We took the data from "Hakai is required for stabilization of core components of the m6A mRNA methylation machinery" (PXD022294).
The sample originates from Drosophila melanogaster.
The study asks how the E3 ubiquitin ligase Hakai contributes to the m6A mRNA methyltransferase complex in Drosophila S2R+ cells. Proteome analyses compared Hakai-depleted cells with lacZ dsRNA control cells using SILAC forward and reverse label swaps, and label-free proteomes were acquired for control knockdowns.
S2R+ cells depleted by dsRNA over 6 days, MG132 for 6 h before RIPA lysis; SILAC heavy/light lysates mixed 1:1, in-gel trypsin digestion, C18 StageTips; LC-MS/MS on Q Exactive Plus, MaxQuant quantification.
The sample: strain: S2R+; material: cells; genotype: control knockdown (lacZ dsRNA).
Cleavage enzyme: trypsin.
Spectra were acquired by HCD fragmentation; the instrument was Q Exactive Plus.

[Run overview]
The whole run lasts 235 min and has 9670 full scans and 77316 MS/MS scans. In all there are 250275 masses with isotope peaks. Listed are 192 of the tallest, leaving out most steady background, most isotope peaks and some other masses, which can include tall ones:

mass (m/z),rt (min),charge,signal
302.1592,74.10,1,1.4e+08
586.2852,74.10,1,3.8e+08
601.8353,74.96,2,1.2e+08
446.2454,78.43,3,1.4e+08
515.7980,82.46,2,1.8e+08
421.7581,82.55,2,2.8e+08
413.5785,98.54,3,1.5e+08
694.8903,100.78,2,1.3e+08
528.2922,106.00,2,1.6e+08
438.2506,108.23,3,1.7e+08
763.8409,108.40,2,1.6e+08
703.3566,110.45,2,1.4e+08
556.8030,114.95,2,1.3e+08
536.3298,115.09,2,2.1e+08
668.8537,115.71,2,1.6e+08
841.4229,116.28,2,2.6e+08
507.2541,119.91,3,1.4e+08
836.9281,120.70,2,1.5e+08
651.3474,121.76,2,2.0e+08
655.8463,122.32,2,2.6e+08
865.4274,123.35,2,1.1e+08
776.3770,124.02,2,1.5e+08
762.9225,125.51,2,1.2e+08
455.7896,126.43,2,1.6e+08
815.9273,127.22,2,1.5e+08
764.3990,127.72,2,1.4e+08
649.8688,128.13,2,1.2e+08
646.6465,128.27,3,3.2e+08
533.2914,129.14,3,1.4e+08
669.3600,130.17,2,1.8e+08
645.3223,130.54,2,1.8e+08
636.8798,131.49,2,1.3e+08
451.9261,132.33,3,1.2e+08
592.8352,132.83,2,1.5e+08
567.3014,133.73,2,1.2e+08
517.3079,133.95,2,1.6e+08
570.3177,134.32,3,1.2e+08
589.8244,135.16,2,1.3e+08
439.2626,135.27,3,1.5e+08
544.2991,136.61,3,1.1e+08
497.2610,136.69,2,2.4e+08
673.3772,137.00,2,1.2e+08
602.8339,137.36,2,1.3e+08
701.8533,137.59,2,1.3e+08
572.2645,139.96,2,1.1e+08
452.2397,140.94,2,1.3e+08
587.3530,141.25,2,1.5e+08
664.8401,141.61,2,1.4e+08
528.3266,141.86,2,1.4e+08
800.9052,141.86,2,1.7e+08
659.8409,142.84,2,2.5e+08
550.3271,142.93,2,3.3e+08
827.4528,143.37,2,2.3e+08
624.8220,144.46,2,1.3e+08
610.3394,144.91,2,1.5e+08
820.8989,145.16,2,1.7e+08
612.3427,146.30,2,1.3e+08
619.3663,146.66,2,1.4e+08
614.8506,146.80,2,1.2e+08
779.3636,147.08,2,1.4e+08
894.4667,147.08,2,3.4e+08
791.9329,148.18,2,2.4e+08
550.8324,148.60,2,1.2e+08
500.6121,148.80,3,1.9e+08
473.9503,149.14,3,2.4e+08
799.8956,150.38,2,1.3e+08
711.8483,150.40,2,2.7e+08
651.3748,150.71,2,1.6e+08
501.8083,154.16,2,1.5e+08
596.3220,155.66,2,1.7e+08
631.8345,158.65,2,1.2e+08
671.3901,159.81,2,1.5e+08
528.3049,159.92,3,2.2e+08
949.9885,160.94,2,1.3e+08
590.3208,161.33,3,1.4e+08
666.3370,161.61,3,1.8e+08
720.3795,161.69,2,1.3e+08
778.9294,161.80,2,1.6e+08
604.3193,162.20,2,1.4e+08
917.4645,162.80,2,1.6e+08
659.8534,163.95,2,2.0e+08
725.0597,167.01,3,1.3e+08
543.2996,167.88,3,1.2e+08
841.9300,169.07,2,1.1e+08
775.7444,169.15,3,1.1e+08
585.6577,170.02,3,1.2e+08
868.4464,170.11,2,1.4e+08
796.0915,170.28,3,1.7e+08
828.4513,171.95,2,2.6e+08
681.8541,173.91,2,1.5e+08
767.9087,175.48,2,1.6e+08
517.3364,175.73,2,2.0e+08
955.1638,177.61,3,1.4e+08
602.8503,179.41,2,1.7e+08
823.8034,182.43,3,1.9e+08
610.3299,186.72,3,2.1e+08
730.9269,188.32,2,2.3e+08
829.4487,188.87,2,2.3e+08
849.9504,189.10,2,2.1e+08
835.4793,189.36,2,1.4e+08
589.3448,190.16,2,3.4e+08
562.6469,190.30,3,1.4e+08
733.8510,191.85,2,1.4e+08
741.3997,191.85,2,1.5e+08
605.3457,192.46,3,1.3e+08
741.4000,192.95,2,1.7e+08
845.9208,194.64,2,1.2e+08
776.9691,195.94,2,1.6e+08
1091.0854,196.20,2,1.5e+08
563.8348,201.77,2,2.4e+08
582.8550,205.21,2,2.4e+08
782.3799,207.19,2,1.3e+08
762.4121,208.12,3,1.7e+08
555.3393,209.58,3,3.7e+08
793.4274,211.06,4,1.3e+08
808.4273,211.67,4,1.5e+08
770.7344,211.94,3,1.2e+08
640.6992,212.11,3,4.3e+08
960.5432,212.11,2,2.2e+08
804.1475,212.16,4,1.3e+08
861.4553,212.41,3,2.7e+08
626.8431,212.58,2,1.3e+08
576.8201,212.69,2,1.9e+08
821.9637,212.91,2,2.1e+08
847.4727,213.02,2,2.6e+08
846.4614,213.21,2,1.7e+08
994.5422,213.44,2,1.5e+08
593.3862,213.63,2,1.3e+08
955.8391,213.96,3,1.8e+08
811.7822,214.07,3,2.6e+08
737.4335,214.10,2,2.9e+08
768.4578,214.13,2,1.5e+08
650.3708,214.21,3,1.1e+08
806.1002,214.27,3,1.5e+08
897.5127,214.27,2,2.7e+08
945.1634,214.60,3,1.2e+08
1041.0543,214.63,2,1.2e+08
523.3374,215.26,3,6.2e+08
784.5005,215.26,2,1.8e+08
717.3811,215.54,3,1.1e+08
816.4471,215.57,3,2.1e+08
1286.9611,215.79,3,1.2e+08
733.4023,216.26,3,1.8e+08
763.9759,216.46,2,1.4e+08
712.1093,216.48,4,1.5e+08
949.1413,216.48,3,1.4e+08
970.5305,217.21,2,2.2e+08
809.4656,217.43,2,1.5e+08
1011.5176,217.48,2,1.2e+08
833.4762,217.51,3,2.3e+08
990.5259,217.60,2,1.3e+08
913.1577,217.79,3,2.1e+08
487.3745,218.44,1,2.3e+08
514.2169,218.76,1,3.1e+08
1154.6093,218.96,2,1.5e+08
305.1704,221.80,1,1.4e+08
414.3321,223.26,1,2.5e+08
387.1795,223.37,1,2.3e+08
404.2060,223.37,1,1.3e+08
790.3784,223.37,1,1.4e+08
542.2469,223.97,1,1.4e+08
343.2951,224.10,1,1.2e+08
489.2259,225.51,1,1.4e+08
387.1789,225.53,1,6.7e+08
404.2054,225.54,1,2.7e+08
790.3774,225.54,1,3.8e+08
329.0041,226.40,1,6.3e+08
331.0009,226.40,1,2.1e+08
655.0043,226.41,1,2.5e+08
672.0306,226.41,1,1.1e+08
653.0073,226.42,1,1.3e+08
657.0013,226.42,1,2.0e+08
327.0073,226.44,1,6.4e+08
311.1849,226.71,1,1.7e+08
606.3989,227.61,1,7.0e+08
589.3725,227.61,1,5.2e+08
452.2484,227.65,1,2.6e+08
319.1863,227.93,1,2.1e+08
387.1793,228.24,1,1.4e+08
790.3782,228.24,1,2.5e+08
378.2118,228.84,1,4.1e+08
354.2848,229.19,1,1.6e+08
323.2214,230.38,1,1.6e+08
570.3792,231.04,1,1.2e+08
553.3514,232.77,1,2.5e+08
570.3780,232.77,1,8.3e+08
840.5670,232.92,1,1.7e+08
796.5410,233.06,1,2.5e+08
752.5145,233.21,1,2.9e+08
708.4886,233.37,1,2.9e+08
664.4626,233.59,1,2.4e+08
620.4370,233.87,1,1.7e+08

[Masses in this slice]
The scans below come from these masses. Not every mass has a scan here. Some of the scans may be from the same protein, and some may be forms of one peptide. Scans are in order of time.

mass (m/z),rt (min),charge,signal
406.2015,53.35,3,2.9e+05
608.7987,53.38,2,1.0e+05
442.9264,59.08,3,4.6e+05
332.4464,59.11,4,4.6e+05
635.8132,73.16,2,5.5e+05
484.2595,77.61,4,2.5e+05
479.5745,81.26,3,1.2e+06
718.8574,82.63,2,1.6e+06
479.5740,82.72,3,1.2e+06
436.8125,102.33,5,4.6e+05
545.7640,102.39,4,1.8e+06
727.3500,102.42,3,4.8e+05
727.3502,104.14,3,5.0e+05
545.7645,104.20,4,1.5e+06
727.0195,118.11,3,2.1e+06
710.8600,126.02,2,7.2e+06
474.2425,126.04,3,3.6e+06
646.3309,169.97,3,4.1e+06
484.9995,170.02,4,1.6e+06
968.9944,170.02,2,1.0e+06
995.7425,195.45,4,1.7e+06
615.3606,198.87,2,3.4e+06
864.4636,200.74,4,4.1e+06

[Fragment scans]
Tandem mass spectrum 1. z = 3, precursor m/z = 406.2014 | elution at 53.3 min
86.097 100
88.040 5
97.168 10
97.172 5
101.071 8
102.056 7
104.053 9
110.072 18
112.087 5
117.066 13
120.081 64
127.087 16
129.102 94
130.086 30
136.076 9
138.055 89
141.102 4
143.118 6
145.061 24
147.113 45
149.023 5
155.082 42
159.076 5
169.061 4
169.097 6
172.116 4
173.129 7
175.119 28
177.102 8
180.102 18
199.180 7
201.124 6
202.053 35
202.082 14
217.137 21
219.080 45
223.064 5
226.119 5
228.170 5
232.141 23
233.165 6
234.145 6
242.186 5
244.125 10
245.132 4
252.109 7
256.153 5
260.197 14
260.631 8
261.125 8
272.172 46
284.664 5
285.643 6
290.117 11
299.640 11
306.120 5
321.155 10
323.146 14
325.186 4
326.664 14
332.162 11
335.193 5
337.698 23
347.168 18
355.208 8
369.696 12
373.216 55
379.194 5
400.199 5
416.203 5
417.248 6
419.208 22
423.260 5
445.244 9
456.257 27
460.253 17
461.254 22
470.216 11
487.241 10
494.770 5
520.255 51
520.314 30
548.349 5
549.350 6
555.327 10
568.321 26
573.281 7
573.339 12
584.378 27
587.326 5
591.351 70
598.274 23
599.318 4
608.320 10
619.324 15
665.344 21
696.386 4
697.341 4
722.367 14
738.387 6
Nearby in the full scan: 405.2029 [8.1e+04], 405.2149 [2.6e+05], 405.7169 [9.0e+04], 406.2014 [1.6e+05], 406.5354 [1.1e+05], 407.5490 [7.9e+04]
Leading candidate: ANHFQVTM[+15.9949]PR (confident, 99%)
From: Protein argonaute-1 (AGO1, Q32KD4)
Fragment matches:
Imm-Q 101.071
Imm-M 104.053
Imm-H 110.072
Imm-R-NH3 112.087
Imm-F 120.081
b2-NH3 169.061
y1 175.119
y4++ 260.631
y2 272.172
b5++ 299.640
b3-NH3 306.120
b3 323.146
y3-CH4SO 355.208
p-H2O+++ 400.199
y3 419.208
y4-CH4SO 456.257
b4 470.216
y4 520.255
y5-CH4SO 555.327
y9++ 573.281
b5 598.274
y5 619.324
b6 697.341

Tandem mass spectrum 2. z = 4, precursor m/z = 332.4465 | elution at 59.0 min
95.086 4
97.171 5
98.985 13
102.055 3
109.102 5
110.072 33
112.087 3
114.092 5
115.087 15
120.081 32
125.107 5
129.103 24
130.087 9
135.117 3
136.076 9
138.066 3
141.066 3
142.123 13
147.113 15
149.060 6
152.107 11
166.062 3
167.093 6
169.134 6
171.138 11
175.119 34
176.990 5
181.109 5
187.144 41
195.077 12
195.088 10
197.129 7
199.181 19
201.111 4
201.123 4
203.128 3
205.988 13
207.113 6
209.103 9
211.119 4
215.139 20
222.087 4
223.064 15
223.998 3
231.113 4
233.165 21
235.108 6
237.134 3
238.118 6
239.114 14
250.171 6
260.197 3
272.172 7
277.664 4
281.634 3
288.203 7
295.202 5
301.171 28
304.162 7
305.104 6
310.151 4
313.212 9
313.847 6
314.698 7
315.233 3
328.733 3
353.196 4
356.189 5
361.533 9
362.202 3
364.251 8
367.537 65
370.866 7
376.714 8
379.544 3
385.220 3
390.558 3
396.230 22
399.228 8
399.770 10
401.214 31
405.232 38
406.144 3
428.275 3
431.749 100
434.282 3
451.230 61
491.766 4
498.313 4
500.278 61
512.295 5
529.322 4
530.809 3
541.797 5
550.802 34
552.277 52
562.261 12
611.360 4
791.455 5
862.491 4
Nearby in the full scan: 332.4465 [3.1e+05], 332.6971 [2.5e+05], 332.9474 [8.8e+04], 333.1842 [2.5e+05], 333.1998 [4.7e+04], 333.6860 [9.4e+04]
Leading candidate: LLTHAYVTRPR (confident, 99%)
From: Serine/threonine-protein kinase Tao (Tao, Q0KHQ5)
Fragment matches:
Imm-H 110.072
Imm-R-NH3 112.087
Imm-Y 136.076
y1 175.119
a2 199.181
y2 272.172
int. THA 310.151
y5++ 314.698
y9+++ 367.537
y6++ 396.230
y10+++ 405.232
y3 428.275
y7++ 431.749
y8-NH3++ 491.766
y8++ 500.278
y4-NH3 512.295
y4 529.322
y9-H2O++ 541.797
y9++ 550.802
y5-NH3 611.360
y6 791.455
y7 862.491

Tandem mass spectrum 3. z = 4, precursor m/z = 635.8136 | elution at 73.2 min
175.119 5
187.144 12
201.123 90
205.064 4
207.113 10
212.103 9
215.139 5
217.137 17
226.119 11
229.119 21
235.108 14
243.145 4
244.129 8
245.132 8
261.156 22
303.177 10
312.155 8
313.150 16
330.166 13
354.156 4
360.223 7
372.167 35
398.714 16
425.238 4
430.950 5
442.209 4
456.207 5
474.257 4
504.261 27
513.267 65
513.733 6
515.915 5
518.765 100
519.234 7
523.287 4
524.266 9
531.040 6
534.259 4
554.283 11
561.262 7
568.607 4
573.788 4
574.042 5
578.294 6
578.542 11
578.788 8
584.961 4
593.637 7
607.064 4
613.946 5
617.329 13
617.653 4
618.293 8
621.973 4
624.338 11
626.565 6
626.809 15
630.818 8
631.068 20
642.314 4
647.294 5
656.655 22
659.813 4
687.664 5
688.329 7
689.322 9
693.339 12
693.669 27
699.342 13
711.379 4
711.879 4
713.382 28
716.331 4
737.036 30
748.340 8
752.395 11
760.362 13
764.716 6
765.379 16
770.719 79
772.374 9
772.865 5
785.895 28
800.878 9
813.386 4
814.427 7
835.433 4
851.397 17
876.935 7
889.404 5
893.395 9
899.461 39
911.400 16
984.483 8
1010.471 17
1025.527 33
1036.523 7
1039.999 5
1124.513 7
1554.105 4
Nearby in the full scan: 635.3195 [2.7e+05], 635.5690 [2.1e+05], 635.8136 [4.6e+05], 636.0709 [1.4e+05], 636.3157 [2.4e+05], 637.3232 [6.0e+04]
Leading candidate: DLTLQ[+0.9840]SQKDNLKQHEAQEEQR as its M+1 isotope (possible, 50%); alternatively DLTLQSQKDNLKQ[+0.9840]HEAQEEQR as its M+1 isotope (unlikely, 15%); alternatively DLTLQSQKDN[+0.9840]LKQHEAQEEQR as its M+1 isotope (unlikely, 15%); alternatively DLTLQSQKDNLKQHEAQEEQR as its M+2 isotope (unlikely, 5%)
The 1 Da shift has two readings: isotope or deamidation.
From: Serine/threonine-protein kinase Tao (Tao, Q0KHQ5)
Fragment matches under the best match:
y1 175.119
a2 201.123
b2 229.119
y2 303.177
b3-H2O 312.155
b3 330.166
y6-NH3++ 372.167
b4-H2O 425.238
y8++ 513.733
b5-H2O 554.283
y4 561.262
y14+++ 584.961
b16+++ 617.653
p-H2O++++ 631.068
y16+++ 656.655
y5 689.322
y6 760.362
y14++ 876.935
y7 889.404
y16++ 984.483
y17-H2O++ 1039.999

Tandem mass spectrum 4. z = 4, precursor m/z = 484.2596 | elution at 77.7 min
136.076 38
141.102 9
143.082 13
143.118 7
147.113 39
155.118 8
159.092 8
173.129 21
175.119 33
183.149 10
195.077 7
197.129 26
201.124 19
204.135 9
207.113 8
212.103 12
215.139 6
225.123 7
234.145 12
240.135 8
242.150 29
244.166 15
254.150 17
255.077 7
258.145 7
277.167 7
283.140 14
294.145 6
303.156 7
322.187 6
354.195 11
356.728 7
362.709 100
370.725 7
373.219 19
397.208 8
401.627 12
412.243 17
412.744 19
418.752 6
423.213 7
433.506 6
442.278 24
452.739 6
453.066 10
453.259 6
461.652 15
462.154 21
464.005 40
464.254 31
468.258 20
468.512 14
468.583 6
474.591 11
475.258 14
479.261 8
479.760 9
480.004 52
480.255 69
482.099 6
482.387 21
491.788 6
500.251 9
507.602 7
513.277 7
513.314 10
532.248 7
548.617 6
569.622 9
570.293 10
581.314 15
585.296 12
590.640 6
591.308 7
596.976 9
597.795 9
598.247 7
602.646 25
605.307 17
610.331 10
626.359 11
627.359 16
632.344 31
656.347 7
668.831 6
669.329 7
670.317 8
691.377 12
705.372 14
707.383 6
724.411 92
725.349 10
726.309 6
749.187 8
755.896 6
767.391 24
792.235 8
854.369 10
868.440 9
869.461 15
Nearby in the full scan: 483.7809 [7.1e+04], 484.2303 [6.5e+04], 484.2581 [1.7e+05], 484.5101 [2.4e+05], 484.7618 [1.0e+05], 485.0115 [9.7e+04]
Leading candidate: KVNREIIETM[+15.9949]VHAYSK (confident, 99%)
From: Protein argonaute-1 (AGO1, Q32KD4)
Fragment matches:
Imm-Y 136.076
y1 147.113
y2 234.145
y5++ 303.156
b6++ 370.725
y3 397.208
b7-NH3++ 418.752
p-CH4SO++++ 468.258
p-CH4SO++++ 13C 468.512
p-H2O++++ 479.760
p-NH3++++ 480.004
p-NH3++++ 13C 480.255
b8++ 491.788
b13+++ 513.277
y9-H2O++ 532.248
y14+++ 569.622
y10++ 597.795
y15+++ 602.646
y5 605.307
b5-NH3 610.331
b5 627.359

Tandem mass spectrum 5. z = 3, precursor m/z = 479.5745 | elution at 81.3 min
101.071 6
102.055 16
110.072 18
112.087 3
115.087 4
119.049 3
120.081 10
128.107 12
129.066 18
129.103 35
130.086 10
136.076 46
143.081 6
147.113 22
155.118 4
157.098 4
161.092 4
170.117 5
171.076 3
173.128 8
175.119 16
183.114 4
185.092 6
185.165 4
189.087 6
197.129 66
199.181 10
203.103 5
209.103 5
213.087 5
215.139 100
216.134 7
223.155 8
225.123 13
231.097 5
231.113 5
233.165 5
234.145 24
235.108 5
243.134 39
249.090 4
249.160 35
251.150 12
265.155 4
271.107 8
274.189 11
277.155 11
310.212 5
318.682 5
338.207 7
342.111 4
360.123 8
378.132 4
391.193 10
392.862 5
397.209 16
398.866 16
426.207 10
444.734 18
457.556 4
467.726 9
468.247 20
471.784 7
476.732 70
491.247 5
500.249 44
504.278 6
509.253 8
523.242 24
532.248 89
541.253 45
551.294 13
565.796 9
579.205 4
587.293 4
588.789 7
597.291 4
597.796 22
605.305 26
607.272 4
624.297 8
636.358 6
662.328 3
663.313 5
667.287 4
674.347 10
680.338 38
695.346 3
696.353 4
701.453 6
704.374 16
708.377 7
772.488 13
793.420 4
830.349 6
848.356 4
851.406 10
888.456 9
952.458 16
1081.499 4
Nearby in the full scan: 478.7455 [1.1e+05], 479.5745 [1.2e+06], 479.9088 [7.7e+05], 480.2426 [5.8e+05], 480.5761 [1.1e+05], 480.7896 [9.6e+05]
Relative to scan 4, the neutral mass is about 497.31 Da lighter. Recurring here: that scan's y1, y2, y3, y5 and y10++.
Leading candidate: EIIETM[+15.9949]VHAYSK (confident, 99%)
From: Protein argonaute-1 (AGO1, Q32KD4)
Fragment matches:
a1 102.055
Imm-H 110.072
y1-H2O 129.103
y1-NH3 130.086
Imm-Y 136.076
y1 147.113
int. ET-CO 203.103
int. HA 209.103
int. ET-H2O 213.087
a2 215.139
y2-H2O 216.134
b2-H2O 225.123
int. ET 231.097
y2 234.145
int. AY 235.108
b2 243.134
int. TM[+15.9949] 249.090
b3-H2O 338.207
int. ETM[+15.9949]-H2O 360.123
int. ETM[+15.9949] 378.132
y3 397.209
y10+++ 398.866
y7++ 426.207
y8-CH4SO++ 444.734
y8-H2O++ 467.726
y4 468.247
y8++ 476.732
y9-CH4SO++ 509.253
y9-H2O++ 532.248
y9++ 541.253
y10-CH4SO++ 565.796
y5-H2O 587.293
y10-H2O++ 588.789
y10++ 597.796
y5 605.305
y6 704.374
y7 851.406
y8-CH4SO 888.456
y8 952.458
y9 1081.499

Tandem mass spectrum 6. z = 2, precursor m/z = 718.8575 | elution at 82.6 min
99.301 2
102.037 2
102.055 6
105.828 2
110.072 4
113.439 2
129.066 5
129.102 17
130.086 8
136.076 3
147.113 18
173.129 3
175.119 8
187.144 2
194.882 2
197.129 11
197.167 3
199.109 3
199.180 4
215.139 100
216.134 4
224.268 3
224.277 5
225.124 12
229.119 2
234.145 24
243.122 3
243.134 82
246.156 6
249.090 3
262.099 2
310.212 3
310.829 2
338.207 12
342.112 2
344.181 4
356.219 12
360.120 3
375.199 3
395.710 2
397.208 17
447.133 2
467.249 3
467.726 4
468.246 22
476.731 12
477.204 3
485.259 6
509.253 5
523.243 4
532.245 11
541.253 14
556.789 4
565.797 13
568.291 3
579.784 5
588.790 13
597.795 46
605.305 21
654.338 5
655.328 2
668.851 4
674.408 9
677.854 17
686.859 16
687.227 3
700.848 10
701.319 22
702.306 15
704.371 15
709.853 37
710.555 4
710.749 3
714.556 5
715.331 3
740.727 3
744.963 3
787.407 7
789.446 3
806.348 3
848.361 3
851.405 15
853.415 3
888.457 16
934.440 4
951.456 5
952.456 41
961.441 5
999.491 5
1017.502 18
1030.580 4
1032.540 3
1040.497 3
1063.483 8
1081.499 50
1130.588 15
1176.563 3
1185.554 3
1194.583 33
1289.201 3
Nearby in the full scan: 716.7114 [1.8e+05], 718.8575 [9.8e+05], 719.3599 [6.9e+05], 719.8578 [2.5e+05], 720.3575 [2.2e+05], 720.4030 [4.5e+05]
The same neutral mass as scan 5, in a different charge state. Shared peaks include scan 5's y5, y6, y7, y8, y8++, y9, y9++ and y10++.
Leading candidate: EIIETM[+15.9949]VHAYSK (confident, 99%)
From: Protein argonaute-1 (AGO1, Q32KD4)
Fragment matches:
a1 102.055
Imm-H 110.072
y1-H2O 129.102
y1-NH3 130.086
Imm-Y 136.076
y1 147.113
a2 215.139
y2-H2O 216.134
b2-H2O 225.124
y2 234.145
b2 243.134
int. TM[+15.9949] 249.090
b3-H2O 338.207
int. IET 344.181
b3 356.219
y3 397.208
b4-H2O 467.249
y8-H2O++ 467.726
y4 468.246
y8++ 476.731
int. ETM[+15.9949]V 477.204
b4 485.259
y9-CH4SO++ 509.253
y9-H2O++ 532.245
y9++ 541.253
y10-CH4SO++ 565.797
y10-H2O++ 588.790
y10++ 597.795
y5 605.305
y11++ 654.338
p-CH4SO++ 686.859
y6 704.371
p-H2O++ 709.853
b6-H2O 715.331
y7-CH4SO 787.407
y7 851.405
y8-CH4SO 888.457
y8-H2O 934.440
b8-H2O 951.456
y8 952.456
y9-CH4SO 1017.502
y9-H2O 1063.483
y9 1081.499
y10-CH4SO 1130.588
y10-H2O 1176.563
b10-H2O 1185.554
y10 1194.583

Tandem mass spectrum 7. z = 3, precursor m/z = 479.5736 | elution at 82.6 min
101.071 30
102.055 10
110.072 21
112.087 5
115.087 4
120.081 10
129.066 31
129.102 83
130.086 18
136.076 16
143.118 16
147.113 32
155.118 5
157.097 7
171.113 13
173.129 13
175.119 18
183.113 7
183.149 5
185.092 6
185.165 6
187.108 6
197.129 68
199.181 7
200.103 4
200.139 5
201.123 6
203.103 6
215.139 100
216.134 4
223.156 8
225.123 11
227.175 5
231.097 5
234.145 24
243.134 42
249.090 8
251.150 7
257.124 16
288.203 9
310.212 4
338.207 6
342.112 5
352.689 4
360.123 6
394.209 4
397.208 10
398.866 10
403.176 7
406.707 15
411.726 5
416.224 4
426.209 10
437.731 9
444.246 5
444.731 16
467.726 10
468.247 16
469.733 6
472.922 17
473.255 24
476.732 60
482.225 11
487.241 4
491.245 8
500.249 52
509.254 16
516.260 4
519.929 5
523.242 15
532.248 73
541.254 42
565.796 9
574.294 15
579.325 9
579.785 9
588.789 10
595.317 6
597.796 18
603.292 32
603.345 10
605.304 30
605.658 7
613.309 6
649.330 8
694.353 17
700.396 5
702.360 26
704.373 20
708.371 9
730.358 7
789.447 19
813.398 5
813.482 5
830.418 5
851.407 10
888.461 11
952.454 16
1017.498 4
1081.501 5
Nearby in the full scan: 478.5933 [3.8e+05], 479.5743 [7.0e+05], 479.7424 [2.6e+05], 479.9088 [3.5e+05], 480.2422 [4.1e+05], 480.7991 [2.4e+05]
Same neutral mass as scan 6, in a different charge state and at about the same time. The peaks in common include scan 6's y5, y6, y7, y8, y8++, y9, y9++ and y10++.
Leading candidate: EIIETM[+15.9949]VHAYSK (confident, 99%)
From: Protein argonaute-1 (AGO1, Q32KD4)
Fragment matches:
a1 102.055
Imm-H 110.072
y1-H2O 129.102
y1-NH3 130.086
Imm-Y 136.076
y1 147.113
int. II-CO 199.181
int. ET-CO 203.103
a2 215.139
y2-H2O 216.134
b2-H2O 225.123
int. II 227.175
int. ET 231.097
y2 234.145
b2 243.134
int. TM[+15.9949] 249.090
b3-H2O 338.207
y6++ 352.689
y7-CH4SO++ 394.209
y3 397.208
y10+++ 398.866
y7++ 426.209
y8-CH4SO++ 444.731
y8-H2O++ 467.726
y4 468.247
y8++ 476.732
y9-CH4SO++ 509.254
y9-H2O++ 532.248
y9++ 541.254
y10-CH4SO++ 565.796
y10-H2O++ 588.789
y10++ 597.796
y5 605.304
y6 704.373
y7 851.407
y8-CH4SO 888.461
y8 952.454
y9-CH4SO 1017.498
y9 1081.501
Probably co-isolated: GAQVSIC[+125.0477]R [z=2] - b2 129.066, y1 175.119, b3 257.124, y2 403.176, y3 516.260, y4 603.292, y5 702.360, y6 830.418

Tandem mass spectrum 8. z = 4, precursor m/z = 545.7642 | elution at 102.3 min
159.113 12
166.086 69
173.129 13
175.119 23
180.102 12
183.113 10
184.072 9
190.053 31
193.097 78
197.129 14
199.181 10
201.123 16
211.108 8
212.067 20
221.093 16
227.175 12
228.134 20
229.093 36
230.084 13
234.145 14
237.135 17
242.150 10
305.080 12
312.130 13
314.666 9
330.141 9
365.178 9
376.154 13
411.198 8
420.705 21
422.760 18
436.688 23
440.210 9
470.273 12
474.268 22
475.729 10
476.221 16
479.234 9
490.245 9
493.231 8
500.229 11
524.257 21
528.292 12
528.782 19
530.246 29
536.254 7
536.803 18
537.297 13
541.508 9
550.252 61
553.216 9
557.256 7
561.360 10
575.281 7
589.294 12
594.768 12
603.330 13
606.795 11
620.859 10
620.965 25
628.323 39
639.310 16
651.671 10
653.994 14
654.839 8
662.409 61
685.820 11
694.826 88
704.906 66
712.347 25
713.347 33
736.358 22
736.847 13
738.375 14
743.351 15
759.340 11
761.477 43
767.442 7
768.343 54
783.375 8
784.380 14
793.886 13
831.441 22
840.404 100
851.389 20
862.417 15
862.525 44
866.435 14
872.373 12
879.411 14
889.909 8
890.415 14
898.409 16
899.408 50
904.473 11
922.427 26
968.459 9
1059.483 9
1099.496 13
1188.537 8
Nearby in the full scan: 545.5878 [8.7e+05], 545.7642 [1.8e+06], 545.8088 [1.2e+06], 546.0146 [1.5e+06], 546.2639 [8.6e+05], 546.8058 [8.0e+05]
Leading candidate: GYVHHYDINIQPDKC[+125.0477]PR (confident, 99%)
From: Protein argonaute-1 (AGO1, Q32KD4)
Fragment matches:
y1 175.119
a2 193.097
b2 221.093
y4++ 314.666
y6++ 420.705
b7++ 436.688
y7-H2O++ 475.729
y7-NH3++ 476.221
b8++ 493.231
y3 500.229
p-NH3++++ 541.508
b9++ 550.252
int. HHYD 553.216
y13+++ 575.281
y9-H2O++ 589.294
b10++ 606.795
y14+++ 620.965
y4 628.323
y15+++ 653.994
y10++ 654.839
y5 743.351
b13-NH3++ 768.343
y12++ 793.886
y6 840.404
y13++ 862.417
b7 872.373
y14-NH3++ 922.427
y7 968.459
b9 1099.496
Probably co-isolated: NNTVTTLLSK [z=2] - b2 229.093, y2 234.145, b3 330.141, y5 561.360, y6 662.409, y7 761.477, y8 862.525

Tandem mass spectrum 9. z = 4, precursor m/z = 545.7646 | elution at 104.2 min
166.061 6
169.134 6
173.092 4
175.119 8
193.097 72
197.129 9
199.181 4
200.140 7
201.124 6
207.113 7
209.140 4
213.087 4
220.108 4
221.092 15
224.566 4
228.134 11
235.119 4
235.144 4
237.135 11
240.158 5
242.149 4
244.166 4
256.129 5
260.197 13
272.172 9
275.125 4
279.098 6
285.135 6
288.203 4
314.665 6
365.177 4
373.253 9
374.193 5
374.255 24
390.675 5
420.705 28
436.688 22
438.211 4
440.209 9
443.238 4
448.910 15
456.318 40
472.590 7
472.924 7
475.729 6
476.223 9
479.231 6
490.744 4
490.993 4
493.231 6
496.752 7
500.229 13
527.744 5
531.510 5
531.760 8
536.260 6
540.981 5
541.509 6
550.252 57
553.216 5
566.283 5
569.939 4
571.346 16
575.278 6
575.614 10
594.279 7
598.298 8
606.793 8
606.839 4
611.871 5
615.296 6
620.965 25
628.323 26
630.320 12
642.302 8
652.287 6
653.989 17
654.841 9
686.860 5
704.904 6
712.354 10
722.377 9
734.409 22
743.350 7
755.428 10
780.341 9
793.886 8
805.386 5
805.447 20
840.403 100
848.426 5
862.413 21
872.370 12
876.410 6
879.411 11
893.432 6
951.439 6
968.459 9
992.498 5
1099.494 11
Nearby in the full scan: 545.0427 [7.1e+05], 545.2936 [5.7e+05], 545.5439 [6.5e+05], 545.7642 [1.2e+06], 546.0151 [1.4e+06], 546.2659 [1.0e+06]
Same precursor as scan 8, but 2 min later. Recurring here: that scan's y6++, y7, y10++, y12++, y13++, y13+++, y14+++ and y15+++.
Leading candidate: GYVHHYDINIQPDKC[+125.0477]PR (confident, 99%)
From: Protein argonaute-1 (AGO1, Q32KD4)
Fragment matches:
y1 175.119
a2 193.097
int. IN-CO 200.140
int. VH-CO 209.140
int. PD 213.087
b4-H2O++ 220.108
b2 221.092
int. IN 228.134
int. VH 237.135
int. IQ 242.149
y2 272.172
int. HH 275.125
int. YD 279.098
y4++ 314.665
int. VHH 374.193
y6++ 420.705
b7++ 436.688
y7-H2O++ 475.729
y7-NH3++ 476.223
y15++++ 490.744
y15++++ 13C 490.993
b8++ 493.231
y3 500.229
y16++++ 531.510
y16++++ 13C 531.760
p-NH3++++ 541.509
b9++ 550.252
int. HHYD 553.216
a5 566.283
y13+++ 575.278
y13+++ 13C 575.614
b5 594.279
y9++ 598.298
b10++ 606.793
y14+++ 620.965
y4 628.323
y15+++ 653.989
y10++ 654.841
y11++ 712.354
y5 743.350
y12++ 793.886
y6 840.403
y13++ 862.413
b7 872.370
y7-NH3 951.439
y7 968.459
b9 1099.494
Probably co-isolated: TAQHGFPHKPSALAYDPVLK [z=4] - b2 173.092, y2 260.197, b4 438.211, y4 456.318, y5 571.346, b6 642.302, y6 734.409, y7 805.447, b8 876.410

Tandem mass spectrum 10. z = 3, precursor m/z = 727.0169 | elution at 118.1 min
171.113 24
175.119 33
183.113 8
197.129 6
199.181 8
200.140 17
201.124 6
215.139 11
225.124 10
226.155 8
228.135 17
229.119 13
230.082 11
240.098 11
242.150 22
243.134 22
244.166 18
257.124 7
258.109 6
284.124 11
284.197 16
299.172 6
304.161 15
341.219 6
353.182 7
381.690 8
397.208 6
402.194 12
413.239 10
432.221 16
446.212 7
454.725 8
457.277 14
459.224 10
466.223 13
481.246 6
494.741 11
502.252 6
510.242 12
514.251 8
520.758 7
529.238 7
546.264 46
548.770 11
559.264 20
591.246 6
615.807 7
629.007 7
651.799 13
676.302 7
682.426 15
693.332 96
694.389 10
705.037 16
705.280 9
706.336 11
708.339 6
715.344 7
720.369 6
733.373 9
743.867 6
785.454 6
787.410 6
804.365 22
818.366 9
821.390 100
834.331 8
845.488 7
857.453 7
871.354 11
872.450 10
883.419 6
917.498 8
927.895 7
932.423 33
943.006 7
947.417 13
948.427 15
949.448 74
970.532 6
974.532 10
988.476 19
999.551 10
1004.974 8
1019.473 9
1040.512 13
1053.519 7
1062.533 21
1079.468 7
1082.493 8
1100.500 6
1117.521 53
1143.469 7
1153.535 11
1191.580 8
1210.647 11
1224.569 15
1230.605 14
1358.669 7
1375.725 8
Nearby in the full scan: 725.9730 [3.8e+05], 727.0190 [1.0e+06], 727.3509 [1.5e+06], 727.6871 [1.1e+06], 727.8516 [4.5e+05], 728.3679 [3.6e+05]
Leading candidate: GLLENKM[+15.9949]DAELQQFNQER (confident, 99%)
From: Serine/threonine-protein kinase Tao (Tao, Q0KHQ5)
Fragment matches:
b2 171.113
y1 175.119
int. LE-CO 215.139
int. LE-H2O 225.124
int. QE-H2O 240.098
int. LQ 242.150
int. LE 243.134
int. QQ 257.124
int. QE 258.109
b3 284.197
y2 304.161
y6-H2O++ 402.194
b4 413.239
y3 432.221
b8++ 459.224
y7-H2O++ 466.223
b9++ 494.741
y4-NH3 529.238
y4 546.264
b10++ 559.264
b11++ 615.807
y5-NH3 676.302
y5 693.332
b13++ 743.867
y6-NH3 804.365
y6 821.390
y7-NH3 932.423
y15++ 948.427
y7 949.448
b9 988.476
y16++ 1004.974
b10-CH4SO 1053.519
y8 1062.533
b10-NH3 1100.500
b10 1117.521
y9 1191.580
b11 1230.605
b12 1358.669

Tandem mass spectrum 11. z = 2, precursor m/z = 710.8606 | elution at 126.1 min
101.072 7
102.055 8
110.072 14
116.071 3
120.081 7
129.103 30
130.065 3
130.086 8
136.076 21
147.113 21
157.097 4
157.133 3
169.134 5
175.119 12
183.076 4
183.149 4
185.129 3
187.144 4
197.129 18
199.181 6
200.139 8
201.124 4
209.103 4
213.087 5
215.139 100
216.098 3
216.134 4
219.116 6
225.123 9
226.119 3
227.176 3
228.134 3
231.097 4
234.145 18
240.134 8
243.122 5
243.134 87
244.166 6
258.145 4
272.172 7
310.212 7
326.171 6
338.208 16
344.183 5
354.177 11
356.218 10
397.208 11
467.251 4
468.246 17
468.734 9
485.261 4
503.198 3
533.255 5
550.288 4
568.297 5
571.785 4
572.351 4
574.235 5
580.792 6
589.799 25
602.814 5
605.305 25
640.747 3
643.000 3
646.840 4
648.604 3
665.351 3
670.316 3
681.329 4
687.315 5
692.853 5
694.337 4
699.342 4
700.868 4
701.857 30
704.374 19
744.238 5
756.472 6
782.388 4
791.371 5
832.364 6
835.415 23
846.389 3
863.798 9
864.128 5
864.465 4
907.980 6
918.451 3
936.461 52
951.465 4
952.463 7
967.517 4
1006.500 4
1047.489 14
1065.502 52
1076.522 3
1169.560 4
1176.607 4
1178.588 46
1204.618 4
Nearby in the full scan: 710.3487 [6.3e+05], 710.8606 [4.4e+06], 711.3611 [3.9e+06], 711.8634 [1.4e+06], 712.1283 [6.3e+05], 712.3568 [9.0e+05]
Against scan 7, this peptide measures about 15.99 Da lighter. Shared peaks include that scan's b2, y1, y2, y3, y4, y5 and y6. Moved by the same mass, divided by the ion's charge: that scan's y7 to 835.415, y8 to 936.461, y8++ to 468.734, y9 to 1065.502, y9++ to 533.255.
Leading candidate: EIIETMVHAYSK (confident, 99%)
From: Protein argonaute-1 (AGO1, Q32KD4)
Fragment matches:
a1 102.055
Imm-H 110.072
y1-H2O 129.103
y1-NH3 130.086
Imm-Y 136.076
y1 147.113
int. II-CO 199.181
int. HA 209.103
int. ET-H2O 213.087
a2 215.139
y2-H2O 216.134
b2-H2O 225.123
int. II 227.176
int. ET 231.097
y2 234.145
b2 243.134
int. IET-H2O 326.171
b3-H2O 338.208
int. IET 344.183
b3 356.218
y3 397.208
b4-H2O 467.251
y4 468.246
y8++ 468.734
b4 485.261
y9++ 533.255
b5-H2O 568.297
y10-H2O++ 580.792
y10++ 589.799
y5 605.305
b6-H2O 699.342
p-H2O++ 701.857
y6 704.374
y7 835.415
y8-H2O 918.451
y8 936.461
b9-H2O 1006.500
y9-H2O 1047.489
y9 1065.502
b10-H2O 1169.560
y10 1178.588

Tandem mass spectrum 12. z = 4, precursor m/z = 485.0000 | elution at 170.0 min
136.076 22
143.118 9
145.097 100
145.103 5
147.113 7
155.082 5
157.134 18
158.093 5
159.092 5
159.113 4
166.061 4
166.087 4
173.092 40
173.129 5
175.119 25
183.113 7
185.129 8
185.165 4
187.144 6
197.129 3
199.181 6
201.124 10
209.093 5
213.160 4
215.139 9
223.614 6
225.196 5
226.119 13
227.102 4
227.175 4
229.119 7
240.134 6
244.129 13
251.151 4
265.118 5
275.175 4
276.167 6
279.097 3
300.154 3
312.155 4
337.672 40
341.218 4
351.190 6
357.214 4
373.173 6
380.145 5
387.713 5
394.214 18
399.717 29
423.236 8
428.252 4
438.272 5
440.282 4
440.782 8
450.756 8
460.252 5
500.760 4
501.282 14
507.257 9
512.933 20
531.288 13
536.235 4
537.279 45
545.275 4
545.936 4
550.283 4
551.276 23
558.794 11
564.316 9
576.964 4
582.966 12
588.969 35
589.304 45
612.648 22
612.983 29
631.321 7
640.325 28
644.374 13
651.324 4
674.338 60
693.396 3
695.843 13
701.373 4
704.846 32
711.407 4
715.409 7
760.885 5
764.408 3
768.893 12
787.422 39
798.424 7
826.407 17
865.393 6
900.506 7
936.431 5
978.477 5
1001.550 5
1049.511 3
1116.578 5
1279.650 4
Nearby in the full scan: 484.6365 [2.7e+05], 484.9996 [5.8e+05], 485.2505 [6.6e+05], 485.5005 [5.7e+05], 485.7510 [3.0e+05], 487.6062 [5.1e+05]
Leading candidate: TALDKEYDTLLHNFTR (confident, 99%)
From: Serine/threonine-protein kinase Tao (Tao, Q0KHQ5)
Fragment matches:
Imm-Y 136.076
a2 145.097
b2-H2O 155.082
int. AL-CO 157.134
y1-NH3 158.093
b2 173.092
y1 175.119
int. AL 185.129
int. TL-CO 187.144
int. TL-H2O 197.129
int. LL-CO 199.181
int. LD-CO 201.124
int. TL 215.139
int. LL 227.175
int. LD 229.119
int. DK 244.129
int. LH 251.151
y2 276.167
int. YD 279.097
int. ALD 300.154
y5++ 337.672
int. LDK 357.214
int. DKE 373.173
int. YDT 380.145
y6++ 394.214
y3 423.236
int. ALDK 428.252
y7++ 450.756
y8++ 501.282
y12+++ 512.933
int. DKEY 536.235
y4 537.279
y9-NH3++ 550.283
y13+++ 551.276
y9++ 558.794
y14+++ 588.969
y14+++ 13C 589.304
y15+++ 612.648
y15+++ 13C 612.983
y10-H2O++ 631.321
y10++ 640.325
y5 674.338
y11-H2O++ 695.843
y11++ 704.846
y12++ 768.893
y6 787.422
y13++ 826.407
y7 900.506
b8 936.431
y8 1001.550
y9 1116.578
y10 1279.650

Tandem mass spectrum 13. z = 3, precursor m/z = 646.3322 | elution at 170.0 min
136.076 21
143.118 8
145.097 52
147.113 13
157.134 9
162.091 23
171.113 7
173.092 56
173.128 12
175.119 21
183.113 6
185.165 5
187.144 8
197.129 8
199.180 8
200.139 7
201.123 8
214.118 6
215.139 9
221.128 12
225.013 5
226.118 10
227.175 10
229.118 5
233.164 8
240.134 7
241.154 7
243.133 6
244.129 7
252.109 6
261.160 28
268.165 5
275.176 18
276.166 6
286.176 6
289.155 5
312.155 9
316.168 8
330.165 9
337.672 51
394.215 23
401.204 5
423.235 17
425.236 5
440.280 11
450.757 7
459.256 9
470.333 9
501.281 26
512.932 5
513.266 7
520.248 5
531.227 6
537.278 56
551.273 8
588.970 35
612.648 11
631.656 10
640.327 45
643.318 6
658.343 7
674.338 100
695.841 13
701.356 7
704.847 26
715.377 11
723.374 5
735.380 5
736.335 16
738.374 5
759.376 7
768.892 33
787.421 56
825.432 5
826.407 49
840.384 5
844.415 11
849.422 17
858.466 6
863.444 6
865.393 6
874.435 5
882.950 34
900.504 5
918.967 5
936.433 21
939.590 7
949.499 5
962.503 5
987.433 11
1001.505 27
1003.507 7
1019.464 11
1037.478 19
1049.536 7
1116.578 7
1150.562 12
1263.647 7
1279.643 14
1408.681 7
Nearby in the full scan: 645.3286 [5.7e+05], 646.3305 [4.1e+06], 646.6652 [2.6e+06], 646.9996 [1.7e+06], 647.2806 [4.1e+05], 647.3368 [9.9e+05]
Same neutral mass as scan 12, at another charge and at about the same time. Recurring here: scan 12's y10, y10++, y11++, y12++, y13++, y13+++, y14+++ and y15+++.
Leading candidate: TALDKEYDTLLHNFTR (confident, 99%)
From: Serine/threonine-protein kinase Tao (Tao, Q0KHQ5)
Fragment matches:
Imm-Y 136.076
a2 145.097
b2 173.092
y1 175.119
int. TL-CO 187.144
int. TL-H2O 197.129
int. LL-CO 199.180
int. LD-CO 201.123
int. TL 215.139
int. LL 227.175
int. LD 229.118
int. DK 244.129
int. HN 252.109
b3-H2O 268.165
y2 276.166
b3 286.176
int. DTL-H2O 312.155
int. DTL 330.165
y5++ 337.672
y6++ 394.215
b4 401.204
y3 423.235
y7++ 450.757
y8++ 501.281
y4-NH3 520.248
y4 537.278
y13+++ 551.273
y14+++ 588.970
y15+++ 612.648
y10++ 640.327
b6 658.343
y5 674.338
y11-H2O++ 695.841
y11++ 704.847
y12++ 768.892
y6 787.421
y13++ 826.407
y14-NH3++ 874.435
y14++ 882.950
y7 900.504
b8 936.433
b9-H2O 1019.464
b9 1037.478
y9 1116.578
b10 1150.562
b11 1263.647
y10 1279.643
y11 1408.681

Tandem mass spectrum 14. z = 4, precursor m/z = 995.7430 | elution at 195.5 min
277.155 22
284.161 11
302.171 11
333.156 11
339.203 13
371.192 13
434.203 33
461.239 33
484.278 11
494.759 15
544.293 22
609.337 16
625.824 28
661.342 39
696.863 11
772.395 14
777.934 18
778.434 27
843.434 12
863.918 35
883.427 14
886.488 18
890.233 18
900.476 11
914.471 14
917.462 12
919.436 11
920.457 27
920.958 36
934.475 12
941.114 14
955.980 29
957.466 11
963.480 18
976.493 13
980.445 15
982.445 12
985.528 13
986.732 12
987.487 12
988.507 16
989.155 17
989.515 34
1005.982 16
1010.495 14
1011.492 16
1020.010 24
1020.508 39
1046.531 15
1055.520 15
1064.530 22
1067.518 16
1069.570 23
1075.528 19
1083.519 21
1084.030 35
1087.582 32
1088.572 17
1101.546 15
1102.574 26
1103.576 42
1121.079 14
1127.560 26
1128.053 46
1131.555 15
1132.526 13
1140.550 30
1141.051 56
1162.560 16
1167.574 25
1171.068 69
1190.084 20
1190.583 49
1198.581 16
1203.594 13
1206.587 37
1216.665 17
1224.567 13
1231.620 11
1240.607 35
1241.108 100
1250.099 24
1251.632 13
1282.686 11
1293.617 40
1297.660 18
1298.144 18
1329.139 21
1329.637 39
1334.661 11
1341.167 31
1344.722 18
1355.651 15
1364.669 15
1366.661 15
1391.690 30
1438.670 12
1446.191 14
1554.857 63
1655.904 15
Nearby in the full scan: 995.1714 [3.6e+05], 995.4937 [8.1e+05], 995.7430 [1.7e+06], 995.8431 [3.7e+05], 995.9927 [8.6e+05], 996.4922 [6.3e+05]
Leading candidate: YLTTPAAQAAVYAASSASSQQAISNAVNDHGPNNFATIR as its M+2 isotope (probable, 90%)
From: Serine/threonine-protein kinase Tao (Tao, Q0KHQ5)
Fragment matches:
b2 277.155
int. NFA 333.156
int. TTPA 371.192
int. NFAT 434.203
b4-H2O 461.239
y16++ 863.918
b9 917.462
y17++ 920.457
y17++ 13C 920.958
y18++ 955.980
b10 988.507
y9 989.515
y19-NH3++ 1011.492
y19++ 1020.010
y19++ 13C 1020.508
b11-H2O 1069.570
y20-NH3++ 1075.528
y20++ 1084.030
b11 1087.582
y21++ 1127.560
y21++ 13C 1128.053
y22-NH3++ 1162.560
y22++ 1171.068
y23++ 1206.587
y11-NH3 1224.567
y24-H2O++ 1241.108
y24++ 1250.099
y25++ 1293.617
y26++ 1329.139
y26++ 13C 1329.637
y12 1355.651
y27++ 1364.669
y28++ 1446.191

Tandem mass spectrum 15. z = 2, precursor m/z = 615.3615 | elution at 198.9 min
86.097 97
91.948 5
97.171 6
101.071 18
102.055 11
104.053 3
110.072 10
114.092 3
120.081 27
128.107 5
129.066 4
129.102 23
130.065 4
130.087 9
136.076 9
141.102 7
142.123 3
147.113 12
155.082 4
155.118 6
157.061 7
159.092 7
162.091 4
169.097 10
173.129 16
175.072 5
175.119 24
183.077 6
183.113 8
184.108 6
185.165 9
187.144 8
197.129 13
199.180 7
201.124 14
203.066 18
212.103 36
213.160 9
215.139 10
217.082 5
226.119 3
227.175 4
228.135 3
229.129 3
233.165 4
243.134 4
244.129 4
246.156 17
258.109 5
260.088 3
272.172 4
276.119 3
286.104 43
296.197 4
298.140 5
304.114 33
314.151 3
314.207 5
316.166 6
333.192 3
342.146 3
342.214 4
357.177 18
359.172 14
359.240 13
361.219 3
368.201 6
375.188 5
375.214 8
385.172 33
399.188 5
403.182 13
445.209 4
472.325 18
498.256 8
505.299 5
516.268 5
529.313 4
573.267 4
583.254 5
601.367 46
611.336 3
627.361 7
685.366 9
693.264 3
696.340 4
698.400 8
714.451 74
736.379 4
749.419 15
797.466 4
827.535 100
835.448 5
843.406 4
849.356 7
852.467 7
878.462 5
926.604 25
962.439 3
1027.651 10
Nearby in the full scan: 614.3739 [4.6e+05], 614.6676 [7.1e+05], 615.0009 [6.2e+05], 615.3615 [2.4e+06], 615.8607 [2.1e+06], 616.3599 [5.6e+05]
Leading candidate: SDTVLLELIAR (confident, 99%)
From: Serine/threonine-protein kinase Tao (Tao, Q0KHQ5)
Fragment matches:
Imm-L/I 86.097
Imm-E 102.055
int. TV-CO 173.129
a2 175.072
y1 175.119
int. TV-H2O 183.113
int. VL-CO 185.165
int. LL-CO 199.180
int. TV 201.124
b2 203.066
int. VL 213.160
int. LE-CO 215.139
int. DT 217.082
int. LL 227.175
y2-NH3 229.129
int. LE 243.134
y2 246.156
a3 276.119
b3-H2O 286.104
int. TVL-H2O 296.197
b3 304.114
int. TVL 314.207
y3-NH3 342.214
y3 359.240
a4 375.188
b4-H2O 385.172
b4 403.182
y4 472.325
b5-H2O 498.256
b5 516.268
y5 601.367
b6-H2O 611.336
y6 714.451
y7 827.535
y8 926.604
y9 1027.651
Probably co-isolated: QLFHLNVIEPFSGTLK [z=3] - y1 147.113, y5 505.299, y7 749.419, b7 852.467, y8 878.462

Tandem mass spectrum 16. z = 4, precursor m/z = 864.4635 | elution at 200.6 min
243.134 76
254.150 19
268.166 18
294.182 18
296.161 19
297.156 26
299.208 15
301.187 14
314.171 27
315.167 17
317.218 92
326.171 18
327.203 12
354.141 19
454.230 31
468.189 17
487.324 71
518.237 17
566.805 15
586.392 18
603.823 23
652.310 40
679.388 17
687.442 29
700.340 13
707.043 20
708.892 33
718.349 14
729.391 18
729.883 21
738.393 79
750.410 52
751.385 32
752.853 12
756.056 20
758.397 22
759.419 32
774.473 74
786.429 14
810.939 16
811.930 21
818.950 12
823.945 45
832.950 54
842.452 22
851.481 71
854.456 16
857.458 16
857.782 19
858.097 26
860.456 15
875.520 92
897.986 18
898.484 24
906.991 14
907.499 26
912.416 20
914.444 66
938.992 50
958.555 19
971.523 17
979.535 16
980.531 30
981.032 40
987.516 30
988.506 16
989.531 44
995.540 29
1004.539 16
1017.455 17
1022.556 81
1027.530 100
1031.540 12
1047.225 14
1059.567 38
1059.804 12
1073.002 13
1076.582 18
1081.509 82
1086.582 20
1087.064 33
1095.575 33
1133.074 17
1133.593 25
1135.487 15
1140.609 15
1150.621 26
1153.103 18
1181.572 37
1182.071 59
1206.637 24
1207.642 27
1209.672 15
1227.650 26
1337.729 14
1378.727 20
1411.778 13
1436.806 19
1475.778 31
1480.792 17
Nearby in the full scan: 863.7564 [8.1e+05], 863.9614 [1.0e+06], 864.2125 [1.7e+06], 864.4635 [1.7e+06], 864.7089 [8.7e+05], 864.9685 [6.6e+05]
Leading candidate: ELAPGGPAQLHPHTLPLTFPDLQM[+15.9949]TSTVGIIGK as its M+2 isotope (probable, 90%)
From: Protein argonaute-1 (AGO1, Q32KD4)
Fragment matches:
b2 243.134
b3-H2O 296.161
int. PAQ 297.156
y3-H2O 299.208
b3 314.171
y3 317.218
int. PDL 326.171
int. PDLQ 454.230
y5 487.324
y11-H2O++ 566.805
y6 586.392
y7 687.442
y14-H2O++ 729.391
y14-NH3++ 729.883
y14++ 738.393
y8 774.473
y15++ 811.930
y9 875.520
b18-H2O++ 906.991
b18-H2O++ 13C 907.499
y10-CH4SO 958.555
b19-H2O++ 980.531
b19-H2O++ 13C 981.032
b19++ 989.531
y10-H2O 1004.539
y10 1022.556
y30+++ 1047.225
b21-NH3++ 1087.064
b21++ 1095.575
y11-NH3 1133.593
y11 1150.621
y13 1378.727
y14-CH4SO 1411.778
y14 1475.778

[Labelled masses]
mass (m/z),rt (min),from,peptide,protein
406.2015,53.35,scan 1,ANHFQVTM[+15.9949]PR,AGO1
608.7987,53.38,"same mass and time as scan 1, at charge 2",ANHFQVTM[+15.9949]PR,AGO1
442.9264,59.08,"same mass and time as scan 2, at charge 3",LLTHAYVTRPR,Tao
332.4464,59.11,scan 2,LLTHAYVTRPR,Tao
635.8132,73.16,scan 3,DLTLQ[+0.9840]SQKDNLKQHEAQEEQR as its M+1 isotope (uncertain),Tao
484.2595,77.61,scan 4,KVNREIIETM[+15.9949]VHAYSK,AGO1
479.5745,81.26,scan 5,EIIETM[+15.9949]VHAYSK,AGO1
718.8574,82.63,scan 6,EIIETM[+15.9949]VHAYSK,AGO1
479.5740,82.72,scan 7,EIIETM[+15.9949]VHAYSK,AGO1
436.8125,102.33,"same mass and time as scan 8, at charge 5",GYVHHYDINIQPDKC[+125.0477]PR,AGO1
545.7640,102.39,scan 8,GYVHHYDINIQPDKC[+125.0477]PR,AGO1
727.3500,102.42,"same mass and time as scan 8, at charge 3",GYVHHYDINIQPDKC[+125.0477]PR,AGO1
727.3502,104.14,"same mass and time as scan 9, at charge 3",GYVHHYDINIQPDKC[+125.0477]PR,AGO1
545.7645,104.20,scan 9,GYVHHYDINIQPDKC[+125.0477]PR,AGO1
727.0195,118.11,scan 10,GLLENKM[+15.9949]DAELQQFNQER,Tao
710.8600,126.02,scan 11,EIIETMVHAYSK,AGO1
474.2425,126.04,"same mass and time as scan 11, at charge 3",EIIETMVHAYSK,AGO1
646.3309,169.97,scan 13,TALDKEYDTLLHNFTR,Tao
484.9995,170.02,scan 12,TALDKEYDTLLHNFTR,Tao
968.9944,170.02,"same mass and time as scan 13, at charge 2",TALDKEYDTLLHNFTR,Tao
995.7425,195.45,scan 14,YLTTPAAQAAVYAASSASSQQAISNAVNDHGPNNFATIR as its M+2 isotope,Tao
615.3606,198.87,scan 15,SDTVLLELIAR,Tao
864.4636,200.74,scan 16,ELAPGGPAQLHPHTLPLTFPDLQM[+15.9949]TSTVGIIGK as its M+2 isotope,AGO1

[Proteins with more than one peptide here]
- Scans 1, 4, 5, 6, 7, 8, 9, 11 and 16: 5 peptides of Protein argonaute-1 (AGO1, Q32KD4). These scans cover residues 6-38 and 152-194 of its 984 residues.
- Scans 2, 3, 10, 12, 13, 14 and 15: 6 peptides of Serine/threonine-protein kinase Tao (Tao, Q0KHQ5). These scans cover residues 274-295, 516-554, 605-620, 693-713 and 954-971 of its 1039 residues.